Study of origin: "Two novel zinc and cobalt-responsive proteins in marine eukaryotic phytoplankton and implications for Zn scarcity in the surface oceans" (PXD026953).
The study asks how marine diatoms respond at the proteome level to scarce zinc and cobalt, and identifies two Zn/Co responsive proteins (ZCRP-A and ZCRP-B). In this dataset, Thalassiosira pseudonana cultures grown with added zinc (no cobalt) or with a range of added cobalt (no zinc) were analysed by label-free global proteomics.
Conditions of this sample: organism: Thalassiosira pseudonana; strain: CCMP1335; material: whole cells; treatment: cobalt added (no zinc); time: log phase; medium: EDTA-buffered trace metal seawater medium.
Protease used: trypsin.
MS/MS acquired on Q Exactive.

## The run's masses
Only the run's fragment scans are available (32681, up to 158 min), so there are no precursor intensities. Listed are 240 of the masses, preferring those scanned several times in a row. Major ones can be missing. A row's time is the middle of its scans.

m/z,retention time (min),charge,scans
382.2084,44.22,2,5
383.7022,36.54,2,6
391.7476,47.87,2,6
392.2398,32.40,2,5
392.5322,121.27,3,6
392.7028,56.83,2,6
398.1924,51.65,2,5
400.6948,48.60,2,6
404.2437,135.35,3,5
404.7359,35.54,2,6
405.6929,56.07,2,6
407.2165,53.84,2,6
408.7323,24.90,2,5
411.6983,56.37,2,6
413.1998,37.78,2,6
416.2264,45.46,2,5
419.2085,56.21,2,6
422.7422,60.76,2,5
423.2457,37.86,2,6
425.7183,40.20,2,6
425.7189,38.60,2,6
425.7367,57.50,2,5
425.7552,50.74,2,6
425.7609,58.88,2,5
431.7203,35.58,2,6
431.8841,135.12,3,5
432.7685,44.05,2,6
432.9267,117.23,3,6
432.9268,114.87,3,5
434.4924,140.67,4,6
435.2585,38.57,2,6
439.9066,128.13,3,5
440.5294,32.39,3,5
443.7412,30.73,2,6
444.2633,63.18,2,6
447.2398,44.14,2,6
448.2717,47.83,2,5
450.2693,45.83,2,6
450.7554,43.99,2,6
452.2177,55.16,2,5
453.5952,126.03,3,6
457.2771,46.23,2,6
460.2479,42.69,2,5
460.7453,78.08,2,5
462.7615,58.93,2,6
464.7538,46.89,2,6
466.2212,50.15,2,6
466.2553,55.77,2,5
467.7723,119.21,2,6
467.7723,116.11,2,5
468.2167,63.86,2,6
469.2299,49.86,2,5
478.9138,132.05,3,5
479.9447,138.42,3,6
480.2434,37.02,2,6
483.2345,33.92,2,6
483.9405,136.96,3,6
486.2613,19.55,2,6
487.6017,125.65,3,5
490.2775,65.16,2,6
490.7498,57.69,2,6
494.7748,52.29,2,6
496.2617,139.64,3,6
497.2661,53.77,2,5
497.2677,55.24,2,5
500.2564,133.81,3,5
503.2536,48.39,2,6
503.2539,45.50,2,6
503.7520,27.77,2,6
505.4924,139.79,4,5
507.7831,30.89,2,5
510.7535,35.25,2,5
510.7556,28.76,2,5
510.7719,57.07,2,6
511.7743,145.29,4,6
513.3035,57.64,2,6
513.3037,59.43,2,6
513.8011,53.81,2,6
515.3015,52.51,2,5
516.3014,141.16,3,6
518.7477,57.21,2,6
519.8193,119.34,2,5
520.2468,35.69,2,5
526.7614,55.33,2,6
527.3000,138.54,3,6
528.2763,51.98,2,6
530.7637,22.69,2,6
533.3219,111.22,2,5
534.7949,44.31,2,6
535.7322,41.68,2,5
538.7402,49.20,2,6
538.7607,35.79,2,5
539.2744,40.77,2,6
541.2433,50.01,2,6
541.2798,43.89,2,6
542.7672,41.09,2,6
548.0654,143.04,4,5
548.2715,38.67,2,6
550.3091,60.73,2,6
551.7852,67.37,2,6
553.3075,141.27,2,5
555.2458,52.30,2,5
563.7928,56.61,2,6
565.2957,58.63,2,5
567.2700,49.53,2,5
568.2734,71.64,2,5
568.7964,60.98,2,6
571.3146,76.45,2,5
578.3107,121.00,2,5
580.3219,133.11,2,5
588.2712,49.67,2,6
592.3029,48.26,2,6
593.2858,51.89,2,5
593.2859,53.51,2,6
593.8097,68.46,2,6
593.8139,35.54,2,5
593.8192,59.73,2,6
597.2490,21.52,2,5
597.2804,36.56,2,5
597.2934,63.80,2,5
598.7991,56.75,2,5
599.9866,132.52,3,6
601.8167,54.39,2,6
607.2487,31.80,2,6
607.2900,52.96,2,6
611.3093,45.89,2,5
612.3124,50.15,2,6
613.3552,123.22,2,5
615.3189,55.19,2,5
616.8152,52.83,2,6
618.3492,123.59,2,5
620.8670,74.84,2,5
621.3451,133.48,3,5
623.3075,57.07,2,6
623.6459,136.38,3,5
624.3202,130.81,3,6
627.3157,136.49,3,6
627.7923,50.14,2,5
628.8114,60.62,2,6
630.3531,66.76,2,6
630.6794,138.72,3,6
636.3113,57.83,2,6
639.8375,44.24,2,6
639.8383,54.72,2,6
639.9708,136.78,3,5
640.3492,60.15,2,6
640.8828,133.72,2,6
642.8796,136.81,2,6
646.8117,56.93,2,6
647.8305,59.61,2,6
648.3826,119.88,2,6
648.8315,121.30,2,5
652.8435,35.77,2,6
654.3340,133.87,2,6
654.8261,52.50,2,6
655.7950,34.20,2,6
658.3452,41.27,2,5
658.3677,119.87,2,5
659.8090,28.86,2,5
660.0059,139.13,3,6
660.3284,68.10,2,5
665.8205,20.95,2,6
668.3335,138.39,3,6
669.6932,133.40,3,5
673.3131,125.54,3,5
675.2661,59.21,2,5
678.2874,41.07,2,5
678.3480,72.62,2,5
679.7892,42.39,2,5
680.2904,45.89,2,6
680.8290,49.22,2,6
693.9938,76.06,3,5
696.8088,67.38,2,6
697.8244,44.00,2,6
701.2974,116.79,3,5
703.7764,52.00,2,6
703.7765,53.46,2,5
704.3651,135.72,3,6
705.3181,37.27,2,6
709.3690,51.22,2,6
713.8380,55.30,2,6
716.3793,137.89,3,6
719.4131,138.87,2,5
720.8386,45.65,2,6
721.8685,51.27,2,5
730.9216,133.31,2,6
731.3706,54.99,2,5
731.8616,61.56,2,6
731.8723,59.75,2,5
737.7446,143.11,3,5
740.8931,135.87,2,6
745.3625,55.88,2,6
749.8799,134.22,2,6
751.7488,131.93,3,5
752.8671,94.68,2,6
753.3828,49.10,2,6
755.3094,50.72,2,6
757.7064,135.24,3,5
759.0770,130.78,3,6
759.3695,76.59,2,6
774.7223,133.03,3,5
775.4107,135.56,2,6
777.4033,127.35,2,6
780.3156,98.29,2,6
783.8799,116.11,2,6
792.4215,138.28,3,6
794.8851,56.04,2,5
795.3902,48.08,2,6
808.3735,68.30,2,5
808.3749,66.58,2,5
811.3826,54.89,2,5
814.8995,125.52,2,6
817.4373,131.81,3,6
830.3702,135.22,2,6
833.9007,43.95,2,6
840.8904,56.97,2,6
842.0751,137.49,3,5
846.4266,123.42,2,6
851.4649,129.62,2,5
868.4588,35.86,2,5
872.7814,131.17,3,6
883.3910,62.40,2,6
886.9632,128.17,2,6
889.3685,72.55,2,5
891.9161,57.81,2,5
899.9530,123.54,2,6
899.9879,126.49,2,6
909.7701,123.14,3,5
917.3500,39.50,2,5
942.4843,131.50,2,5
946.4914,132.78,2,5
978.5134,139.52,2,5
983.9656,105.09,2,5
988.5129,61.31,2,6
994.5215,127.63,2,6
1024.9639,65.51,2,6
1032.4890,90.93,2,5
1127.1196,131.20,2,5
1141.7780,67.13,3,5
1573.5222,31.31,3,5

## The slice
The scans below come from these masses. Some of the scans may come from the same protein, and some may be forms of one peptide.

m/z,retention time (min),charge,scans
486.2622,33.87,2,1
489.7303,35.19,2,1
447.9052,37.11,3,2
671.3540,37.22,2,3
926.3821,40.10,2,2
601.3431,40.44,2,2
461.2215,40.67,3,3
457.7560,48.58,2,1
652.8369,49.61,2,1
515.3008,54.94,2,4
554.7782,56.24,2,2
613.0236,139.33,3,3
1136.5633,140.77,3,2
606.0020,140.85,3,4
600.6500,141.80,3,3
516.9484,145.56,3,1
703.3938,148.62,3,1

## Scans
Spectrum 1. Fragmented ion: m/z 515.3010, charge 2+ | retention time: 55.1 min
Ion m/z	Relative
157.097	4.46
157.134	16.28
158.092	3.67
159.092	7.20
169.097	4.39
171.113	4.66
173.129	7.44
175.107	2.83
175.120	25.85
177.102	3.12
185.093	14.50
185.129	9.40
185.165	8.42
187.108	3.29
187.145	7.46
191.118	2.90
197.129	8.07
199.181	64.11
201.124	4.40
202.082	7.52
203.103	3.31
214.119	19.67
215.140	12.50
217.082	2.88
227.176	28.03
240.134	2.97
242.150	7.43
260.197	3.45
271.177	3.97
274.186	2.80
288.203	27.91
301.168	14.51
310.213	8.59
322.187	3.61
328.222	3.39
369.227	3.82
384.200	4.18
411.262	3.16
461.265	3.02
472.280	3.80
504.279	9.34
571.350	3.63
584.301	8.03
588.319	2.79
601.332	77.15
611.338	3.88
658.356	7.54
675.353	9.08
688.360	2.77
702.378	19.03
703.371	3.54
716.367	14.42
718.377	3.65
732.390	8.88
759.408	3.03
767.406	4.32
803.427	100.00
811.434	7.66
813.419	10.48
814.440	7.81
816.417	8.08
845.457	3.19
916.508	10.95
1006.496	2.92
Best match: LLTTPSEIR
Probability: 99%
What each peak is: {"int(PS-CO)": 157.097, "y1-NH3": 158.092, "int(TT-CO)": 175.107, "y1": 175.120, "int(PS)": 185.093, "int(LT-CO)": 187.145, "int(LT-H2O)": 197.129, "a2": 199.181, "int(TT)": 203.103, "int(LT)": 215.140, "int(SE)": 217.082, "b2": 227.176, "y2-NH3": 271.177, "y2": 288.203, "y5++": 301.168, "b3-H2O": 310.213, "b3": 328.222, "b4-H2O": 411.262, "y4": 504.279, "y5-NH3": 584.301, "y5": 601.332, "y6": 702.378, "y7": 803.427, "y8": 916.508}

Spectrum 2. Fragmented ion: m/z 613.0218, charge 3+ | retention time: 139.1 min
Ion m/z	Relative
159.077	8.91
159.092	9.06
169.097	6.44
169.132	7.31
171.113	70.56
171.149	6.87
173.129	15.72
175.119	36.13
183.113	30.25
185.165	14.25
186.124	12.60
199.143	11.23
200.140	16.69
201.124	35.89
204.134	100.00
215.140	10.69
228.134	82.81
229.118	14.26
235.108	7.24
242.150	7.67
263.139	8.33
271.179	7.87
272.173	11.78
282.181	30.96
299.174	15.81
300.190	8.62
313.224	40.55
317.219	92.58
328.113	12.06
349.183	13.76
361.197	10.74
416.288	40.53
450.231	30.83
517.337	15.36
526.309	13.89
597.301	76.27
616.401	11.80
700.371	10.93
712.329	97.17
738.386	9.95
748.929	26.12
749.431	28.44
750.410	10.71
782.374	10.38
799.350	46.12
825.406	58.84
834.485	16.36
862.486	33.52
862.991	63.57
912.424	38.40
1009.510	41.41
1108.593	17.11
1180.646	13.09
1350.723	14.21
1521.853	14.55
Best match: IGGIAARPDAAEVVTVLGK
Probability: 99%
What each peak is: {"b2": 171.113, "y2-H2O": 186.124, "a3": 200.140, "y2": 204.134, "b3": 228.134, "int(GIA)": 242.150, "int(GGIA)": 299.174, "y3-NH3": 300.190, "y3": 317.219, "y4": 416.288, "y5": 517.337, "y6": 616.401, "y15++": 748.929, "y15++ 13C": 749.431, "y18++": 862.486, "y18++ 13C": 862.991, "y12-H2O": 1180.646}

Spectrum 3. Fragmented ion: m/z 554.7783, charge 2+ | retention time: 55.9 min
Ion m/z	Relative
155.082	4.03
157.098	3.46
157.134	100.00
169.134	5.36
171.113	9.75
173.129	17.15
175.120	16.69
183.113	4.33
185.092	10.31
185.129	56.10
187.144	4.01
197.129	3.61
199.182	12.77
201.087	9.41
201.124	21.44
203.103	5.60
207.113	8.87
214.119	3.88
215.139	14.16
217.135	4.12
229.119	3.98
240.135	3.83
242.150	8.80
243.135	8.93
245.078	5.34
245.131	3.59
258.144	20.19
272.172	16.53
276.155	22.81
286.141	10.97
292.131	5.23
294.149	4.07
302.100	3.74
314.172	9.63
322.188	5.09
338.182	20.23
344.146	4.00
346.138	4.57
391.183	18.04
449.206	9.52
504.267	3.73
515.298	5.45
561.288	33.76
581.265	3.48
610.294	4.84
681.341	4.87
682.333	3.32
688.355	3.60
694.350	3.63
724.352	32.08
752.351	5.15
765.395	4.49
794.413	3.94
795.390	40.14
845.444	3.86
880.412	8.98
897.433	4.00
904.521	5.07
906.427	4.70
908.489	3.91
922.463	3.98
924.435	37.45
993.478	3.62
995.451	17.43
Best match: ALEAYGLDEK
Probability: 99%
What each peak is: {"a2": 157.134, "int(GL)": 171.113, "b2": 185.129, "int(EA)": 201.087, "int(LD-CO)": 201.124, "int(LE-CO)": 215.139, "int(LD)": 229.119, "int(LE)": 243.135, "int(DE)": 245.078, "y2-H2O": 258.144, "y2": 276.155, "int(GLD)": 286.141, "int(AYG)": 292.131, "b3": 314.172, "y3": 391.183, "int(YGLD)": 449.206, "y4": 504.267, "y5": 561.288, "y6": 724.352, "y7": 795.390, "y8-H2O": 906.427, "y8": 924.435}

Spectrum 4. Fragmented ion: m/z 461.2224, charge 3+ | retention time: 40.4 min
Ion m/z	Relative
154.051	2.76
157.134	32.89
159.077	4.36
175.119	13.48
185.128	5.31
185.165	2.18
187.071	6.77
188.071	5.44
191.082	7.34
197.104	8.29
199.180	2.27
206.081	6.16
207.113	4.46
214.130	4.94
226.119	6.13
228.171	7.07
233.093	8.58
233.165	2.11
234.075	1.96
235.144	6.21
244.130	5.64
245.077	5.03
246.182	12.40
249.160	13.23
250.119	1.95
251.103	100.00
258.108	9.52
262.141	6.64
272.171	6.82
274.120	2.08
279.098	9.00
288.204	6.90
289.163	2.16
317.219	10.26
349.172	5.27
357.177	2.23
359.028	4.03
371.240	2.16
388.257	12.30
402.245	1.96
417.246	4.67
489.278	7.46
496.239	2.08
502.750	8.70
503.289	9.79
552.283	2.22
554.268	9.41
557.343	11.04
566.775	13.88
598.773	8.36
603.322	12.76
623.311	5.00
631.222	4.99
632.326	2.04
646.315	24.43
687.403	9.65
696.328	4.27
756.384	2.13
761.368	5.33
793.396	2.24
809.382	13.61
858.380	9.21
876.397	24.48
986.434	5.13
Best match: DYVKDEEDAAVK
Probability: 99%
What each peak is: {"y2-H2O": 228.171, "y2": 246.182, "a2": 251.103, "int(DAA)": 258.108, "b2": 279.098, "y3": 317.219, "int(DAAV)": 357.177, "y4": 388.257, "y9++": 502.750, "y10++": 552.283, "y6": 632.326, "y7": 761.368, "y8-H2O": 858.380, "y8": 876.397}

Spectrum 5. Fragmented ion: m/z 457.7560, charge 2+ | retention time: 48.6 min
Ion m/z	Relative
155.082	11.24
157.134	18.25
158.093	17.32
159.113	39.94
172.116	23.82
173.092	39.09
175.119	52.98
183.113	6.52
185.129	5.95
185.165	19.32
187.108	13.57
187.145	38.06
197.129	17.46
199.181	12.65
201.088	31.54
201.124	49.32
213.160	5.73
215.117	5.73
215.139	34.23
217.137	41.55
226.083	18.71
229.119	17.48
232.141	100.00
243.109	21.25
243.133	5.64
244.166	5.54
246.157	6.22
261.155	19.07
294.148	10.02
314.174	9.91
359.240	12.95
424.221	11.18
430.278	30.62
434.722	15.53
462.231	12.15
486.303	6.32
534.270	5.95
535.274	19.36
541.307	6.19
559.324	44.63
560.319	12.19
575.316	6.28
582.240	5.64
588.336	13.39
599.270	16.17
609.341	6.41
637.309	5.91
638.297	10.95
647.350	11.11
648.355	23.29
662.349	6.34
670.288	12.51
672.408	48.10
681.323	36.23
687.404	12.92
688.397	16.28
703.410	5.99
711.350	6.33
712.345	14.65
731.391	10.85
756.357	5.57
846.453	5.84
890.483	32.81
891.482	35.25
Best match: NQLEALAR
Probability: 99%
What each peak is: {"y1-NH3": 158.093, "y1": 175.119, "a2": 215.117, "b2-NH3": 226.083, "b2": 243.109, "y2": 246.157, "int(LEA)": 314.174, "y3": 359.240, "y4": 430.278, "y5-H2O": 541.307, "y5": 559.324, "y6": 672.408}

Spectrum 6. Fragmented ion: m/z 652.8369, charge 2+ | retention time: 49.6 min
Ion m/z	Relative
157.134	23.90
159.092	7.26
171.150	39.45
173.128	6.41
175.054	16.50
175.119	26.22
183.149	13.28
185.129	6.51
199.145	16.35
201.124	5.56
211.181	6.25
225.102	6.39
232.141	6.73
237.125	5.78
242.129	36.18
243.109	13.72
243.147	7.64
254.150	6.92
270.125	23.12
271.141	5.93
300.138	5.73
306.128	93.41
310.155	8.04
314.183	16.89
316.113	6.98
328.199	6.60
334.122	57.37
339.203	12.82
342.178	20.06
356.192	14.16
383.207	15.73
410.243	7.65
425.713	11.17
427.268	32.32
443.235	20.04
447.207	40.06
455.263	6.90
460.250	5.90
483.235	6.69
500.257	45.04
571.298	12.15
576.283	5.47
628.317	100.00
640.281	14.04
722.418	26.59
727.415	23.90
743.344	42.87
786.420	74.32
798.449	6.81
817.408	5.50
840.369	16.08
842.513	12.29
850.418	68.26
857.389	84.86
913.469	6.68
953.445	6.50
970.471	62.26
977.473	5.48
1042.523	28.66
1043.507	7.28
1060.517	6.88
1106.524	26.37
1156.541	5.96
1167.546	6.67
Best match: ALGGGVPIGAM[Oxidation]M[Oxidation]AK
Probability: 40%
What each peak is: {"a2": 157.134, "b2": 185.129, "y2-NH3": 201.124, "a5": 328.199, "b5": 356.192, "y8++": 425.713, "a6": 427.268, "b6": 455.263, "y6-CH4SO": 576.283, "y6": 640.281, "b9": 722.418, "y8-CH4SO": 786.420, "y8": 850.418}

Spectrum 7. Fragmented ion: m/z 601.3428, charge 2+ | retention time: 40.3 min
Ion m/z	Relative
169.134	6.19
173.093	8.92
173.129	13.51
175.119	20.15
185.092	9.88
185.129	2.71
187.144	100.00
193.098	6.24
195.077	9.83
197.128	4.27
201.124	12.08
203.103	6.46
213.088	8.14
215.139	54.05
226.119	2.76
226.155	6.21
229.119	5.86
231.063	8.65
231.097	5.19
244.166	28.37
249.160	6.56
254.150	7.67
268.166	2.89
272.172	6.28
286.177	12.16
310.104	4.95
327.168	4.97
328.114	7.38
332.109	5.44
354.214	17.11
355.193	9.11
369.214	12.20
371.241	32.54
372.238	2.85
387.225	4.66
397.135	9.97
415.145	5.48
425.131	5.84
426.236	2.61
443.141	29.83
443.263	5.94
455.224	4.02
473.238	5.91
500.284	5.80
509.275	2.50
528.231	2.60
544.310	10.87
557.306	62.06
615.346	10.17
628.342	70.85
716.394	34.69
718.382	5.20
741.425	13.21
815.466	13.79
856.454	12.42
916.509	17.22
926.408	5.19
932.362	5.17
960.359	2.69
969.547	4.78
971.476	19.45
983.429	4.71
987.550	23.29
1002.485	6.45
Best match: TLATVTATAQPK
Probability: 99%
What each peak is: {"int(AT)": 173.093, "int(TV-CO)": 173.129, "int(LA)": 185.129, "a2": 187.144, "b2-H2O": 197.128, "int(TV)": 201.124, "b2": 215.139, "int(QP)": 226.119, "y2-H2O": 226.155, "y2": 244.166, "b3-H2O": 268.166, "b3": 286.177, "y3-H2O": 354.214, "b4-H2O": 369.214, "b4": 387.225, "y4-NH3": 426.236, "y4": 443.263, "y5": 544.310, "y6": 615.346, "y7": 716.394, "y8": 815.466, "y9": 916.509, "y10-H2O": 969.547, "y10": 987.550}

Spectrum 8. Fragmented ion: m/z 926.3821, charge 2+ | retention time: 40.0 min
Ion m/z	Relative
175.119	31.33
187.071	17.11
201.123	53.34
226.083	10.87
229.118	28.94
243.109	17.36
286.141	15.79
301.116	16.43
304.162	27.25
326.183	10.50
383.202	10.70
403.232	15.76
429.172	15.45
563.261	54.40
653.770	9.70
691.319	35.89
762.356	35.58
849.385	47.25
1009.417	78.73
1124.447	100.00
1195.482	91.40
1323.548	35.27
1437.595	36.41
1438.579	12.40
Best match: DIGENQADC[Carbamidomethyl]SAQC[Carbamidomethyl]VER
Probability: 99%
What each peak is: {"y1": 175.119, "int(GE)": 187.071, "a2": 201.123, "b2": 229.118, "int(NQ)": 243.109, "b3": 286.141, "int(GEN)": 301.116, "y2": 304.162, "y3": 403.232, "int(GENQ)": 429.172, "y4": 563.261, "y11-NH3++": 653.770, "y5": 691.319, "y6": 762.356, "y7": 849.385, "y8": 1009.417, "y9": 1124.447, "y10": 1195.482, "y11": 1323.548, "y12": 1437.595}

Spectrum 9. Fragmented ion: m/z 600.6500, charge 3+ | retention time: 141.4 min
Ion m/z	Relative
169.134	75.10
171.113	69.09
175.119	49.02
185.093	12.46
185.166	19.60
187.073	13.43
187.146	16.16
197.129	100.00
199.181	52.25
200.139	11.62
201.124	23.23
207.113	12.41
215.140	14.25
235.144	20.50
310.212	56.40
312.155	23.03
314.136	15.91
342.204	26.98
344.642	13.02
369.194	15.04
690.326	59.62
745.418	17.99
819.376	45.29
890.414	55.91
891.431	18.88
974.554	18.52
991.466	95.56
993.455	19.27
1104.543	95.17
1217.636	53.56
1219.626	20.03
Best match: GITDPVIITAESSFHGR
Probability: 99%
What each peak is: {"int(PV-CO)": 169.134, "b2": 171.113, "y1": 175.119, "int(IT-CO)": 187.146, "int(PV)": 197.129, "int(IT)": 215.140, "int(PVI)": 310.212, "int(DPV)": 312.155, "int(TDP)": 314.136, "y6": 690.326, "y7": 819.376, "y8": 890.414, "y9": 991.466, "y10": 1104.543, "y11": 1217.636}

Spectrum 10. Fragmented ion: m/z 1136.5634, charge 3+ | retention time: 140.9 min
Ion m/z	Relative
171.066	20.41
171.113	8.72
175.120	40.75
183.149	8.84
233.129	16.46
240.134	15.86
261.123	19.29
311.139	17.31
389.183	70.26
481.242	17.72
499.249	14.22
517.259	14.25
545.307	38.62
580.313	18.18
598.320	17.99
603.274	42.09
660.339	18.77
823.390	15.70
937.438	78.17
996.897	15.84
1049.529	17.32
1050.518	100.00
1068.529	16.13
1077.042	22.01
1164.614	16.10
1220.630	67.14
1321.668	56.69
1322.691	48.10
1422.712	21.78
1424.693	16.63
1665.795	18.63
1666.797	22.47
Best match: AVSATSVYFESLPYQVDQTTGIINYDQLER
Probability: 90%
What each peak is: {"b2": 171.113, "y1": 175.120, "int(PY-CO)": 233.129, "b3-H2O": 240.134, "int(PY)": 261.123, "int(YF)": 311.139, "int(PYQ)": 389.183, "b6-H2O": 499.249, "b6": 517.259, "y4": 545.307, "b7-H2O": 598.320, "int(PYQVD)": 603.274, "y5": 660.339, "y6": 823.390, "y7": 937.438, "y8": 1050.518, "y18-NH3++": 1068.529, "y18++": 1077.042, "y10": 1220.630, "y11": 1321.668, "y12": 1422.712, "y14": 1665.795, "y14 13C": 1666.797}

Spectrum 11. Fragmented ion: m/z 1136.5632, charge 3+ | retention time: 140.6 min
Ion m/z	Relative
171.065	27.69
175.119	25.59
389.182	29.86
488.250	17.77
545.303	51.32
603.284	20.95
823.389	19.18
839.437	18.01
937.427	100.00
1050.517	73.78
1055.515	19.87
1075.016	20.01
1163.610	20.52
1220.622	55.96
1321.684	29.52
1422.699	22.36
The same precursor as scan 10 and at about the same time. Shared peaks include scan 10's y1, y4, y6, y7, y8, y10, y11 and y12.
Best match: AVSATSVYFESLPYQVDQTTGIINYDQLER
Probability: 90%
What each peak is: {"y1": 175.119, "int(PYQ)": 389.182, "int(PYQV)": 488.250, "y4": 545.303, "y6": 823.389, "y7": 937.427, "y8": 1050.517, "b10": 1055.515, "y9": 1163.610, "y10": 1220.622, "y11": 1321.684, "y12": 1422.699}

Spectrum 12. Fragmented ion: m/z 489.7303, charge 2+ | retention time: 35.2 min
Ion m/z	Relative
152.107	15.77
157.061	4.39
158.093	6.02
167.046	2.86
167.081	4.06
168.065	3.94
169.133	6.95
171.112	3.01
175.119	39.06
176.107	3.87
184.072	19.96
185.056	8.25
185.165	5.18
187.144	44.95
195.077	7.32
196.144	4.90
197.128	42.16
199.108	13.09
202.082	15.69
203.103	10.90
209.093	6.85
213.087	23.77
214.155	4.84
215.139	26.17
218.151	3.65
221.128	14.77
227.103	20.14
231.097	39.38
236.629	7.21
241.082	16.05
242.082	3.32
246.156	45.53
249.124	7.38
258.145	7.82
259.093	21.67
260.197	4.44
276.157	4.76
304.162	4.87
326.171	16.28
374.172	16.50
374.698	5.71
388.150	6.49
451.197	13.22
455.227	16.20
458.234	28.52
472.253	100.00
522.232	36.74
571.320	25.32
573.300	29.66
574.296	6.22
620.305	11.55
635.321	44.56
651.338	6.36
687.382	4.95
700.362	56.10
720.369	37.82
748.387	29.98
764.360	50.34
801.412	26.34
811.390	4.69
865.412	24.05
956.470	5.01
Best match: EEFTPEAR
Probability: 98%
What each peak is: {"y1-NH3": 158.093, "y1": 175.119, "a2": 231.097, "y4++": 236.629, "b2-H2O": 241.082, "y2": 246.156, "b2": 259.093, "b3-H2O": 388.150, "y4-NH3": 455.227, "y4": 472.253, "y5": 573.300, "y6": 720.369}

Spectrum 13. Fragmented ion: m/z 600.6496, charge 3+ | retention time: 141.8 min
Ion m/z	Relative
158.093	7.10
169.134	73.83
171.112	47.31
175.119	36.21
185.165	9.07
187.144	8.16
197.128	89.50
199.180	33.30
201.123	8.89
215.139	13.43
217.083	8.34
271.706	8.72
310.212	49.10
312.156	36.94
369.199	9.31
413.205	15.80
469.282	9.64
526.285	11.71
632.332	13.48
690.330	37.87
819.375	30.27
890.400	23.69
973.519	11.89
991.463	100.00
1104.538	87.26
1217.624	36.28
Same precursor as scan 9 and at about the same time. Shared peaks include scan 9's b2, y1, y6, y7, y8, y9, y10 and y11.
Best match: GITDPVIITAESSFHGR
Probability: 99%
What each peak is: {"y1-NH3": 158.093, "int(PV-CO)": 169.134, "b2": 171.112, "y1": 175.119, "int(IT-CO)": 187.144, "int(PV)": 197.128, "int(IT)": 215.139, "int(TD)": 217.083, "int(PVI)": 310.212, "int(DPV)": 312.156, "y3": 369.199, "int(TDPV)": 413.205, "y6": 690.330, "y7": 819.375, "y8": 890.400, "y9": 991.463, "y10": 1104.538, "y11": 1217.624}

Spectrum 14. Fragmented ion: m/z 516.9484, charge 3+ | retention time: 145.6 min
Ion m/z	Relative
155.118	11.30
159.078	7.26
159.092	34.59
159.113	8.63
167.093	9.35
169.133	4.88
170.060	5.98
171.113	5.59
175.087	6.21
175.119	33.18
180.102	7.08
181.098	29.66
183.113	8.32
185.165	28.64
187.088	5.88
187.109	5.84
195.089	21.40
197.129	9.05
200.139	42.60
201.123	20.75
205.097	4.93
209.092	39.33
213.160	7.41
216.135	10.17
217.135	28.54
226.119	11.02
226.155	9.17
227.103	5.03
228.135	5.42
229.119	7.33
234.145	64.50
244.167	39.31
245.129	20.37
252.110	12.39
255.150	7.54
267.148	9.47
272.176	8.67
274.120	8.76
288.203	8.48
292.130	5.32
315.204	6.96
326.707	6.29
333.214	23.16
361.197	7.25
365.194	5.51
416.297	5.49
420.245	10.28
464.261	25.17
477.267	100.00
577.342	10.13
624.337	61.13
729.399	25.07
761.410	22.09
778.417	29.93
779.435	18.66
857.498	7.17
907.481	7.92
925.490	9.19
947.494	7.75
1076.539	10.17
Best match: IVGHGISNFFGSVSK
Probability: 90%
What each peak is: {"a2": 185.165, "b2": 213.160, "y2-H2O": 216.135, "y2": 234.145, "int(GHG)": 252.110, "int(FGS-H2O)": 274.120, "int(FGS)": 292.130, "y3-H2O": 315.204, "y3": 333.214, "int(GHGI)": 365.194, "y4": 420.245, "b5": 464.261, "y5": 477.267, "b6": 577.342, "y6": 624.337, "b8": 778.417, "b9-H2O": 907.481, "b9": 925.490}

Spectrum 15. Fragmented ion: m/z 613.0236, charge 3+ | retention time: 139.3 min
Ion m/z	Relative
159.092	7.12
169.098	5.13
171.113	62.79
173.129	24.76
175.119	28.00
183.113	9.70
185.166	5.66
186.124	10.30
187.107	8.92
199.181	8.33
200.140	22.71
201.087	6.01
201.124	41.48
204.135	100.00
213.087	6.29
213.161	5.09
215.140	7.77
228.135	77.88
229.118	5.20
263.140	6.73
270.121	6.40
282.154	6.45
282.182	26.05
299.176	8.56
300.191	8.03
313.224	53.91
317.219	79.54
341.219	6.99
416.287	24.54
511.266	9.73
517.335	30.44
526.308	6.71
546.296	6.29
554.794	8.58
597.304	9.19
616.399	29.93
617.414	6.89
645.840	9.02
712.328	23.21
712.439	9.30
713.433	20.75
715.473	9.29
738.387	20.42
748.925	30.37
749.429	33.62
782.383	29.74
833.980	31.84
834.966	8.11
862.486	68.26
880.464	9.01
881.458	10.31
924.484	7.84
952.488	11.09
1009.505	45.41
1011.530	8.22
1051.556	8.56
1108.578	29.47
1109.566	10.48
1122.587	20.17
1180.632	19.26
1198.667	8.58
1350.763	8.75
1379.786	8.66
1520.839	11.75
Same precursor as scan 2 and at about the same time. Recurring here: scan 2's b3, y2, y3, y4, y5, y6, y15++ and y18++.
Best match: IGGIAARPDAAEVVTVLGK
Probability: 99%
What each peak is: {"b2": 171.113, "int(VT-CO)": 173.129, "int(VT-H2O)": 183.113, "int(VL-CO)": 185.166, "y2-H2O": 186.124, "y2-NH3": 187.107, "a3": 200.140, "int(AE)": 201.087, "int(VT)": 201.124, "y2": 204.135, "int(PD)": 213.087, "int(VL)": 213.161, "b3": 228.135, "int(EV)": 229.118, "y3-NH3": 300.191, "a4": 313.224, "y3": 317.219, "b4": 341.219, "y4": 416.287, "y5": 517.335, "y6": 616.399, "y7": 715.473, "y15++": 748.925, "y15++ 13C": 749.429, "y17++": 833.980, "y18++": 862.486, "b12": 1122.587, "y12": 1198.667, "b16": 1520.839}

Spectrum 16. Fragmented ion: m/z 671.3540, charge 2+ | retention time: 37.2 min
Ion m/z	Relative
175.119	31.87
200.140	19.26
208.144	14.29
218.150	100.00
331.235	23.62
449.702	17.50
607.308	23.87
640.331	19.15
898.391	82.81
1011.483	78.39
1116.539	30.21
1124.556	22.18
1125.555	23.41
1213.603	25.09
Best match: KPNDEEANLIAK
Probability: 90%
What each peak is: {"y2-H2O": 200.140, "b2-H2O": 208.144, "y2": 218.150, "y3": 331.235, "b8++": 449.702, "y11++": 607.308, "b8": 898.391, "b9": 1011.483, "y10": 1116.539, "b10": 1124.556, "b10 13C": 1125.555, "y11": 1213.603}

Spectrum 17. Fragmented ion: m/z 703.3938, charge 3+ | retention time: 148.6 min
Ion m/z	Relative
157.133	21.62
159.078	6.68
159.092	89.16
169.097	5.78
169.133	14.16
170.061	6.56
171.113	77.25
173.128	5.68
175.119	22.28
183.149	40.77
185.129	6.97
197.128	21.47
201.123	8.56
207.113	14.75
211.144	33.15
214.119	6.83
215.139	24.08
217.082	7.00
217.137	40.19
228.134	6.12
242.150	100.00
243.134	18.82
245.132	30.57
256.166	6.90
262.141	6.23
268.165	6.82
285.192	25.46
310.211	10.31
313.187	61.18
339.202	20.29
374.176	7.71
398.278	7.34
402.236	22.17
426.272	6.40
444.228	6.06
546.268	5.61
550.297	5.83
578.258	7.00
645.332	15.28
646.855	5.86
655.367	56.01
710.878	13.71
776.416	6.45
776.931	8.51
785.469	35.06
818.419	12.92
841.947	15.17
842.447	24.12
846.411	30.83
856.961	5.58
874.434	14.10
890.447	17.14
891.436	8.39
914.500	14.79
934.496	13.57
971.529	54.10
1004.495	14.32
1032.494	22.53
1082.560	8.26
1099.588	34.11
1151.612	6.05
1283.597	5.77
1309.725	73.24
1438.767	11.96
Best match: GLAAIMLEPLQGEGGIRPGTK
Probability: 90%
What each peak is: {"int(LA-CO)": 157.133, "int(GT)": 159.078, "b2": 171.113, "int(PL-CO)": 183.149, "int(LA)": 185.129, "int(PL)": 211.144, "int(LE-CO)": 215.139, "int(IM-CO)": 217.137, "int(GGI)": 228.134, "b3": 242.150, "int(LE)": 243.134, "int(IM)": 245.132, "int(LAA)": 256.166, "a4": 285.192, "b4": 313.187, "int(PLQ)": 339.202, "int(MLE)": 374.176, "a5": 398.278, "y4": 402.236, "b5": 426.272, "y11++": 550.297, "y13-NH3++": 646.855, "y13++": 655.367, "y14-H2O++": 710.878, "y8": 785.469, "y16++": 841.947, "y16++ 13C": 842.447, "y9": 914.500, "y10": 971.529, "y11-NH3": 1082.560, "y11": 1099.588, "y13": 1309.725, "y14": 1438.767}

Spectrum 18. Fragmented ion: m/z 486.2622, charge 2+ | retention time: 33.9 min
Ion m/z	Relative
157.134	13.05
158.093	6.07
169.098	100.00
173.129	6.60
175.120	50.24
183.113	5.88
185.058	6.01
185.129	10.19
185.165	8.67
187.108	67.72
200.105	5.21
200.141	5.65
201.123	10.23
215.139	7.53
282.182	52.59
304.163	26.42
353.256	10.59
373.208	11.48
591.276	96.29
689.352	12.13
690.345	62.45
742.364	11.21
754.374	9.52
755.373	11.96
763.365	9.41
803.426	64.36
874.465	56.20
Best match: PALVGTEER
Probability: 99%
What each peak is: {"int(AL-CO)": 157.134, "y1-NH3": 158.093, "b2": 169.098, "y1": 175.120, "int(AL)": 185.129, "b3": 282.182, "y2": 304.163, "y5": 591.276, "y6": 690.345, "y7": 803.426, "y8": 874.465}

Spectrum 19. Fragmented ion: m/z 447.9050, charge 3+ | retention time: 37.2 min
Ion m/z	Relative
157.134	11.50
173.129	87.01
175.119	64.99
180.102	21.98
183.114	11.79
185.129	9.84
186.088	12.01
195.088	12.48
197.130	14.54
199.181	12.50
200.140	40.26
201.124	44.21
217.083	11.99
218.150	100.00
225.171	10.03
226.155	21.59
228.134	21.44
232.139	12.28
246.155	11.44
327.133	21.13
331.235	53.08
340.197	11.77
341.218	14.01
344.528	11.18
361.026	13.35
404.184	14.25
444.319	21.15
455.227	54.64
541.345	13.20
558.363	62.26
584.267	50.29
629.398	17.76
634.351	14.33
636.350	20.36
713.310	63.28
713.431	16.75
Best match: KPNDEEANLIAK
Probability: 99%
What each peak is: {"int(IA-CO)": 157.134, "int(IA)": 185.129, "int(AN)": 186.088, "y2-H2O": 200.140, "y2-NH3": 201.124, "y2": 218.150, "b2": 226.155, "int(NL)": 228.134, "y3": 331.235, "b3": 340.197, "int(NLI)": 341.218, "y4": 444.319, "b4": 455.227, "y5": 558.363, "b5": 584.267, "y6": 629.398, "b6": 713.310}

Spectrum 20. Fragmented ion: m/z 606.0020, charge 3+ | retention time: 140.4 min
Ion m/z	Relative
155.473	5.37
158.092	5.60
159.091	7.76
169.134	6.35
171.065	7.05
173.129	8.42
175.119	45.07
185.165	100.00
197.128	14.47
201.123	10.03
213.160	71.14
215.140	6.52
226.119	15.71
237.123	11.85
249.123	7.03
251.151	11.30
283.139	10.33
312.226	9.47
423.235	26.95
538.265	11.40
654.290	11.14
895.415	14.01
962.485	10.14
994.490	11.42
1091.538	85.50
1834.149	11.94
Best match: LVVLGDKPVIEDDTFR
Probability: 99%
What each peak is: {"y1-NH3": 158.092, "int(PV-CO)": 169.134, "y1": 175.119, "a2": 185.165, "int(PV)": 197.128, "b2": 213.160, "int(TF)": 249.123, "b3": 312.226, "y3": 423.235, "y4": 538.265, "y7": 895.415, "y8": 994.490, "y9": 1091.538}

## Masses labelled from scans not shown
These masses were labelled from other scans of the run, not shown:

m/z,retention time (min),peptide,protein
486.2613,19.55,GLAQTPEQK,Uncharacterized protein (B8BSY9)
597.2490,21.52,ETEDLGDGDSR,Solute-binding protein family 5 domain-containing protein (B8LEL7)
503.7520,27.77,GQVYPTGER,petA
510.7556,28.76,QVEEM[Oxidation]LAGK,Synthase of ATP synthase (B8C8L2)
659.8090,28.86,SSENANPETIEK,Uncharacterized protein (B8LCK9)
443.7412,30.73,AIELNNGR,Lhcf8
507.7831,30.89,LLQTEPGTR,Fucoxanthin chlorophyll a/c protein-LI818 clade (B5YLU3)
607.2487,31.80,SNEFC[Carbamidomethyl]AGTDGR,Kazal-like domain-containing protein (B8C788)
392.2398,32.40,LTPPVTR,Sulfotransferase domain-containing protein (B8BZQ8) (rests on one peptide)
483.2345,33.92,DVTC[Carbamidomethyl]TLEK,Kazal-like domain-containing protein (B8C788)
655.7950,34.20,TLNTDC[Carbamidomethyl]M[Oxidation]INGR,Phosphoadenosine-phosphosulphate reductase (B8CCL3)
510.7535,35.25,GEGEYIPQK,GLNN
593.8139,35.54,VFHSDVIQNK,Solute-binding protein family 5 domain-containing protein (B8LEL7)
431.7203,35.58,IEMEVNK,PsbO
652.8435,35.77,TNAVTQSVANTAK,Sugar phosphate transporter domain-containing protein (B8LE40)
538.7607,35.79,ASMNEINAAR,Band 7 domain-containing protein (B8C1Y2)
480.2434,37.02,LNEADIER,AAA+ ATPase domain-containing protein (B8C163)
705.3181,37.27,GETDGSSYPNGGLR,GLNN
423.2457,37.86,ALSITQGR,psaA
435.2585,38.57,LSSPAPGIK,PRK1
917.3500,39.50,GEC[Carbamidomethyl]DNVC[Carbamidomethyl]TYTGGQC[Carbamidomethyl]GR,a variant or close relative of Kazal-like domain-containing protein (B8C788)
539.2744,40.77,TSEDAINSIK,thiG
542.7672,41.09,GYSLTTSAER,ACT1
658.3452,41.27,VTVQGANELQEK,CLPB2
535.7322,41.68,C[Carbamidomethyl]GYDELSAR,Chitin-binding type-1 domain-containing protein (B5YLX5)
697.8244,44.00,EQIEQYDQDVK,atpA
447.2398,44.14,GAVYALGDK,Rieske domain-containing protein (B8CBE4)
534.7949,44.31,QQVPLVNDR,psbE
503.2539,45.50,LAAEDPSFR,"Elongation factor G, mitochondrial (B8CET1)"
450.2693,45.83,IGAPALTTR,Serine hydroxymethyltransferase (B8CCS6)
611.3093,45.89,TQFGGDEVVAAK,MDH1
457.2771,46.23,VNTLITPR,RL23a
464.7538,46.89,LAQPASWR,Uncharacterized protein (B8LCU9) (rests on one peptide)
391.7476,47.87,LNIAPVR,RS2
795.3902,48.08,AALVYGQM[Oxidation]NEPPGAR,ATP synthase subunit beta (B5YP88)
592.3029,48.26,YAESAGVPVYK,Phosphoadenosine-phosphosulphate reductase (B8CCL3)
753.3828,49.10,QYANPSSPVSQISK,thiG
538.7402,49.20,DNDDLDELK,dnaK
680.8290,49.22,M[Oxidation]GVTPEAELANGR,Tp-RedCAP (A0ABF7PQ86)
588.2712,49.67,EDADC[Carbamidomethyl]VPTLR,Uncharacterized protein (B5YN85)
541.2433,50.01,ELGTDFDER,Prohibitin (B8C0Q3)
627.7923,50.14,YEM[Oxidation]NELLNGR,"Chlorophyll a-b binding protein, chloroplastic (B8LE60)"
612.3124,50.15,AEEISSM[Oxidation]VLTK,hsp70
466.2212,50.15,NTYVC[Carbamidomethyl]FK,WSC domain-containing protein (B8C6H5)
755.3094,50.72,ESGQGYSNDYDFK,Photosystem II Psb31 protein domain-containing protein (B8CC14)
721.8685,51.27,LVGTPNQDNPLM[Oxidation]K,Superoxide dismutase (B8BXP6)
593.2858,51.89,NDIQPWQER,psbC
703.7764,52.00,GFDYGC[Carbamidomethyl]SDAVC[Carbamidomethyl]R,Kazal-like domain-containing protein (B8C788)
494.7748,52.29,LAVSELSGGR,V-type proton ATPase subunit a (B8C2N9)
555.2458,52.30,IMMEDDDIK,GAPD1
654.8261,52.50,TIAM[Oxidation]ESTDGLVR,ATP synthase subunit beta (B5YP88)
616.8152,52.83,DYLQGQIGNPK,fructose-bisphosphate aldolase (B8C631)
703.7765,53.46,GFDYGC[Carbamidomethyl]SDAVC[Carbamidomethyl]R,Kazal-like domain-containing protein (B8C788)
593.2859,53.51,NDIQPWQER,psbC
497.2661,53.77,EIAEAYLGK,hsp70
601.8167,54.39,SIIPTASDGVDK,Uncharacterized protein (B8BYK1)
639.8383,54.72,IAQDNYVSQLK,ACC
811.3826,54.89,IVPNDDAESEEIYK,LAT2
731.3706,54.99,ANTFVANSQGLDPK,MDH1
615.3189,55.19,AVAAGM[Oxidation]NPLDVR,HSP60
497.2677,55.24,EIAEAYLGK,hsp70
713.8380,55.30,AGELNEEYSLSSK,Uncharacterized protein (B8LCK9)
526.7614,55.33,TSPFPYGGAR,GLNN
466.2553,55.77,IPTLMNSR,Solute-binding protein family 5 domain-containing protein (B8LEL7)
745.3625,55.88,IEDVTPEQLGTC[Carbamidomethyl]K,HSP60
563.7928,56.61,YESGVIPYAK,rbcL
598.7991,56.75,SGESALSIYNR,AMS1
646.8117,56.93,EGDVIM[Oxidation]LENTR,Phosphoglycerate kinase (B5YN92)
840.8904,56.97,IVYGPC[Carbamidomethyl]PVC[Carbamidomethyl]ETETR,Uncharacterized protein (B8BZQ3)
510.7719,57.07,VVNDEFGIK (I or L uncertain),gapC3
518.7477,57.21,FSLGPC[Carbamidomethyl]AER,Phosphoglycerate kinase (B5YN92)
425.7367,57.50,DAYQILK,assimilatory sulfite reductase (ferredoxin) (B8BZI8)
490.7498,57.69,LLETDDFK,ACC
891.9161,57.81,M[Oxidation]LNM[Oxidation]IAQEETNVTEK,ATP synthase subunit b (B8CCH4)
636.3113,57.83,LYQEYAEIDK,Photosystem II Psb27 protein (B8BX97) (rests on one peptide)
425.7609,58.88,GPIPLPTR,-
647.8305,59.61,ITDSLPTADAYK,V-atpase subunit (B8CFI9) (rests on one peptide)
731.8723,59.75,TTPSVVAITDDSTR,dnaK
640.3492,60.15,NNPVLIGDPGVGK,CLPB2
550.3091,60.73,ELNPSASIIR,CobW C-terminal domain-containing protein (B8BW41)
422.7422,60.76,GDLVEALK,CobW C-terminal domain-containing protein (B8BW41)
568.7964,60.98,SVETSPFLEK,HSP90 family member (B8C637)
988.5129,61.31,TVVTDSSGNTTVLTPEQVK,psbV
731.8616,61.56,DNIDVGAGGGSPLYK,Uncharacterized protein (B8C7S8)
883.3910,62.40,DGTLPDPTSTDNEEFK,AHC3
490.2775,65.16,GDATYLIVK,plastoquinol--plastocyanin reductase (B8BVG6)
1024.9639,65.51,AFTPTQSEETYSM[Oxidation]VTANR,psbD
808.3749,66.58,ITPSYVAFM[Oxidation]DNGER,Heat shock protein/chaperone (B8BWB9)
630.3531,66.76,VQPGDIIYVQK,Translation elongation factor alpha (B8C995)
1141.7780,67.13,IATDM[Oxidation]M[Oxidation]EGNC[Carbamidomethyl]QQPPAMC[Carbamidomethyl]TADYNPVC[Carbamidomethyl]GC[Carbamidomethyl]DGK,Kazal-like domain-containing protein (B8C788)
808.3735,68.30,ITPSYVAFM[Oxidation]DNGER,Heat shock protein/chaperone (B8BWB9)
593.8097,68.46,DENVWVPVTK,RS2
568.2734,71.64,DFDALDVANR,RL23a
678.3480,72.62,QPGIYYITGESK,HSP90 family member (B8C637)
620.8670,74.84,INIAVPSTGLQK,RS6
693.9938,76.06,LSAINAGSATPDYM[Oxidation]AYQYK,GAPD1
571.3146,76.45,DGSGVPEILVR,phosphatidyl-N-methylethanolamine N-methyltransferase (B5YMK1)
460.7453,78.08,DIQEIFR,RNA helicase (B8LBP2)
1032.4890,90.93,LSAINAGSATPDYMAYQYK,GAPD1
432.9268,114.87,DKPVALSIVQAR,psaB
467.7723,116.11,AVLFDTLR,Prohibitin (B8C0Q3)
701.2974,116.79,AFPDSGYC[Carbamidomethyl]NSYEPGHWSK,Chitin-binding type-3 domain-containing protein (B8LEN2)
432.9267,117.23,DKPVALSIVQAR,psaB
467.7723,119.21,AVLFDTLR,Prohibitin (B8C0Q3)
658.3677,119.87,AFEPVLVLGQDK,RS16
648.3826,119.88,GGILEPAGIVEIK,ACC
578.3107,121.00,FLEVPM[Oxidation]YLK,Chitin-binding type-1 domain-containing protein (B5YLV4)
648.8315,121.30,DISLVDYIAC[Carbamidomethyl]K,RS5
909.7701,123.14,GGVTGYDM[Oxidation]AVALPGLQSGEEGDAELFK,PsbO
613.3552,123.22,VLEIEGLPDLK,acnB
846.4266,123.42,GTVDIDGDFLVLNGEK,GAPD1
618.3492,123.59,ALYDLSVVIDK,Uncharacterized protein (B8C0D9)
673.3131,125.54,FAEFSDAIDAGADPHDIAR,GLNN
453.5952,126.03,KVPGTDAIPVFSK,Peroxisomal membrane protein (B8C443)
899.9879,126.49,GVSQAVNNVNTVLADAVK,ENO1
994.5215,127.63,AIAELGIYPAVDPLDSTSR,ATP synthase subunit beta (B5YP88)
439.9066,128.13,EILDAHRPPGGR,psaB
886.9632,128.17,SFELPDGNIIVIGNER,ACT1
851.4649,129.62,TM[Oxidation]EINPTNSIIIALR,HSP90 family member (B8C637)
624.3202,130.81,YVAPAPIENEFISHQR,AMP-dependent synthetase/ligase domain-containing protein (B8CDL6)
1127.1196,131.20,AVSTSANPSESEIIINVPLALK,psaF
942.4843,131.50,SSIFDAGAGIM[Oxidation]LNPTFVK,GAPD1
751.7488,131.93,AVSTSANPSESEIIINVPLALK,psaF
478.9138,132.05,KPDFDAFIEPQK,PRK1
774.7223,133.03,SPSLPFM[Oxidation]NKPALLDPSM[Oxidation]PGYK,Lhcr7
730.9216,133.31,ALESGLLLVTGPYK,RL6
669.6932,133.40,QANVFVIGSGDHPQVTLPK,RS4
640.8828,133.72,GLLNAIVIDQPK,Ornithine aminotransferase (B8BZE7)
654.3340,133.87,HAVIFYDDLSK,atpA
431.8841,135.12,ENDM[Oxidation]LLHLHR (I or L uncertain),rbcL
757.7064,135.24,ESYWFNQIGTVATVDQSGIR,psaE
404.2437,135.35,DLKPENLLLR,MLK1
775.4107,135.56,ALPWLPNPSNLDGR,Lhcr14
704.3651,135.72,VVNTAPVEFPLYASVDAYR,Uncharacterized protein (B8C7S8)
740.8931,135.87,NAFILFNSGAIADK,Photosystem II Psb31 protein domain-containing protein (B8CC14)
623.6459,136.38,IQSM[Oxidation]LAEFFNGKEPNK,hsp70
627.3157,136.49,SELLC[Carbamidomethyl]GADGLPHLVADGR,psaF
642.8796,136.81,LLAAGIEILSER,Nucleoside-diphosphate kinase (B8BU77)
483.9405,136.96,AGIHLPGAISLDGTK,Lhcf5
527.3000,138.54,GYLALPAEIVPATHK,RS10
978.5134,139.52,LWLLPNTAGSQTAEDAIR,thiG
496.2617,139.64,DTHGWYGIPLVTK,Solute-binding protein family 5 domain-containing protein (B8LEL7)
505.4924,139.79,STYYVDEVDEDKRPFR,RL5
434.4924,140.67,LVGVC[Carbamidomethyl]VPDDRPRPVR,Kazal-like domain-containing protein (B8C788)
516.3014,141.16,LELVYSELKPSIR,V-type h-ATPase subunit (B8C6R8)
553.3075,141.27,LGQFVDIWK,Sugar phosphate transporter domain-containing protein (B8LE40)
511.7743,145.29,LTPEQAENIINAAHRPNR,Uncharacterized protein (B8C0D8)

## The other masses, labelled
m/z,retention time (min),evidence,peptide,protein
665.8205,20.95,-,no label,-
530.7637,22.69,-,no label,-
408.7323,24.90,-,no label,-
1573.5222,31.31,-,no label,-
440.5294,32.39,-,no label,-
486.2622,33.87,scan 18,PALVGTEER,Acyl-coenzyme A dehydrogenase (B5YP04)
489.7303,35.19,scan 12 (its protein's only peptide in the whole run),EEFTPEAR,Phospho-2-dehydro-3-deoxyheptonate aldolase (B8BVC7) (rests on one peptide)
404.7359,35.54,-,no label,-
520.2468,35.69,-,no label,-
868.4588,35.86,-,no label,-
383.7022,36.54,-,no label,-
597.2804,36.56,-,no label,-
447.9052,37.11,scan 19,KPNDEEANLIAK,Acyl-coenzyme A dehydrogenase (B5YP04)
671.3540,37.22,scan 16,KPNDEEANLIAK,Acyl-coenzyme A dehydrogenase (B5YP04)
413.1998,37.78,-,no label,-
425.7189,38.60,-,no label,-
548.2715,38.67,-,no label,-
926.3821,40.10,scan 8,DIGENQADC[Carbamidomethyl]SAQC[Carbamidomethyl]VER,Uncharacterized protein (B5YLZ3)
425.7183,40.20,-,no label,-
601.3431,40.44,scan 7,TLATVTATAQPK,acetylornithine transaminase (B8CGH5)
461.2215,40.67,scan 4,DYVKDEEDAAVK,Uncharacterized protein (B5YLZ3)
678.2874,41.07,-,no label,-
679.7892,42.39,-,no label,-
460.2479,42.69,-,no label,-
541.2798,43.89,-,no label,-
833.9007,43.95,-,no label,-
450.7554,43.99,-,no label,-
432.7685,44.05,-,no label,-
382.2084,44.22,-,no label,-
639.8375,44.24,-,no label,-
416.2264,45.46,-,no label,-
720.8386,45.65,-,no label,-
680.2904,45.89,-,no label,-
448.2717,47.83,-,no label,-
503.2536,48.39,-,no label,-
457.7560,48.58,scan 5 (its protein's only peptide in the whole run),NQLEALAR,Plant like protein (B8BS98) (rests on one peptide)
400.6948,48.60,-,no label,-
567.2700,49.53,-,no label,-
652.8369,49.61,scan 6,ALGGGVPIGAM[Oxidation]M[Oxidation]AK (only a guess),"acetylornithine transaminase (B8CGH5), if the peptide is right"
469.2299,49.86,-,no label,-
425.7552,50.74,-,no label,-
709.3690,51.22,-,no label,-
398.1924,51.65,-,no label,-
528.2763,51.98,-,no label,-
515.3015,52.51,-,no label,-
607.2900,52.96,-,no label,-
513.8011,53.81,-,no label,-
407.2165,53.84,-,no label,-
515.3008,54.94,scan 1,LLTTPSEIR,Acyl-coenzyme A dehydrogenase (B5YP04)
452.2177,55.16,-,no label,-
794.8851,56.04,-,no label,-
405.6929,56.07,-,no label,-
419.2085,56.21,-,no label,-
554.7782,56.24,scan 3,ALEAYGLDEK,Serine hydroxymethyltransferase (B8CCS6)
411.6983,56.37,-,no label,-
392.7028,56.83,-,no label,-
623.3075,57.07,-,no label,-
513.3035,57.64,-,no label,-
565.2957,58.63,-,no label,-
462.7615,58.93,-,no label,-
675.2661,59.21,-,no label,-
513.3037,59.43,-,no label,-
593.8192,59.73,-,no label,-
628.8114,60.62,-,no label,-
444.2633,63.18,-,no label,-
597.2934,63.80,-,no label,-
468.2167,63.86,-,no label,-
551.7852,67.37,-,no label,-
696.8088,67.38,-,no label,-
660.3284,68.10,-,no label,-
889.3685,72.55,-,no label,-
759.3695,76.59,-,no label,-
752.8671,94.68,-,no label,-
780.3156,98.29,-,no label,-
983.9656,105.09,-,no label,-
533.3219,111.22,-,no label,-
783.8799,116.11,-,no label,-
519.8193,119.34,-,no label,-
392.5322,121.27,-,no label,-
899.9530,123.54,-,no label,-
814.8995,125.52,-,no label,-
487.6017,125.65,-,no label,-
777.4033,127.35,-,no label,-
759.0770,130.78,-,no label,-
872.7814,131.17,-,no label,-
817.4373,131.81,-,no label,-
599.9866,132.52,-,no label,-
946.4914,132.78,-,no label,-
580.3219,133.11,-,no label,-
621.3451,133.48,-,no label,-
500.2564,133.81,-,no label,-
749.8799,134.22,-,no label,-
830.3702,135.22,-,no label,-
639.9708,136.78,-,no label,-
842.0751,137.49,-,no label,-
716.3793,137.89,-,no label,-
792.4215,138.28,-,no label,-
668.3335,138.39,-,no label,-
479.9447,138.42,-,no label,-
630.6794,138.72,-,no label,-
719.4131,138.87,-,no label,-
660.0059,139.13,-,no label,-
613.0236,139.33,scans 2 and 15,IGGIAARPDAAEVVTVLGK,Coatomer subunit zeta (B8C5G1)
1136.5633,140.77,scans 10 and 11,AVSATSVYFESLPYQVDQTTGIINYDQLER,Serine hydroxymethyltransferase (B8CCS6)
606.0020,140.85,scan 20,LVVLGDKPVIEDDTFR,APB1
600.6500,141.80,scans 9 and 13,GITDPVIITAESSFHGR,acetylornithine transaminase (B8CGH5)
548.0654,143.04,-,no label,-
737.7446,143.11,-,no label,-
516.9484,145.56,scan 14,IVGHGISNFFGSVSK,Acyl-coenzyme A dehydrogenase (B5YP04)
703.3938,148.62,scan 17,GLAAIMLEPLQGEGGIRPGTK,acetylornithine transaminase (B8CGH5)

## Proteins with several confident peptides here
- Scans 1, 14, 16, 18 and 19: 4 peptides of Acyl-coenzyme A dehydrogenase (THAPS_269316, B5YP04, Thalassiosira pseudonana). These scans cover residues 526-540, 693-701, 745-756 and 785-793 of its 806 residues.
- Scans 3, 10 and 11: 2 peptides of Serine hydroxymethyltransferase (THAPSDRAFT_26031, B8CCS6, Thalassiosira pseudonana). These scans cover residues 98-107 and 163-192 of its 476 residues.
- Scans 4 and 8: 2 peptides of Uncharacterized protein (THAPS_25387, B5YLZ3, Thalassiosira pseudonana). These scans cover residues 64-79 and 298-309 of its 332 residues.
- Scans 7, 9, 13 and 17: 3 peptides of acetylornithine transaminase (THAPSDRAFT_270136, B8CGH5, Thalassiosira pseudonana). These scans cover residues 183-211 and 259-279 of its 479 residues. Scan 6 may belong here too.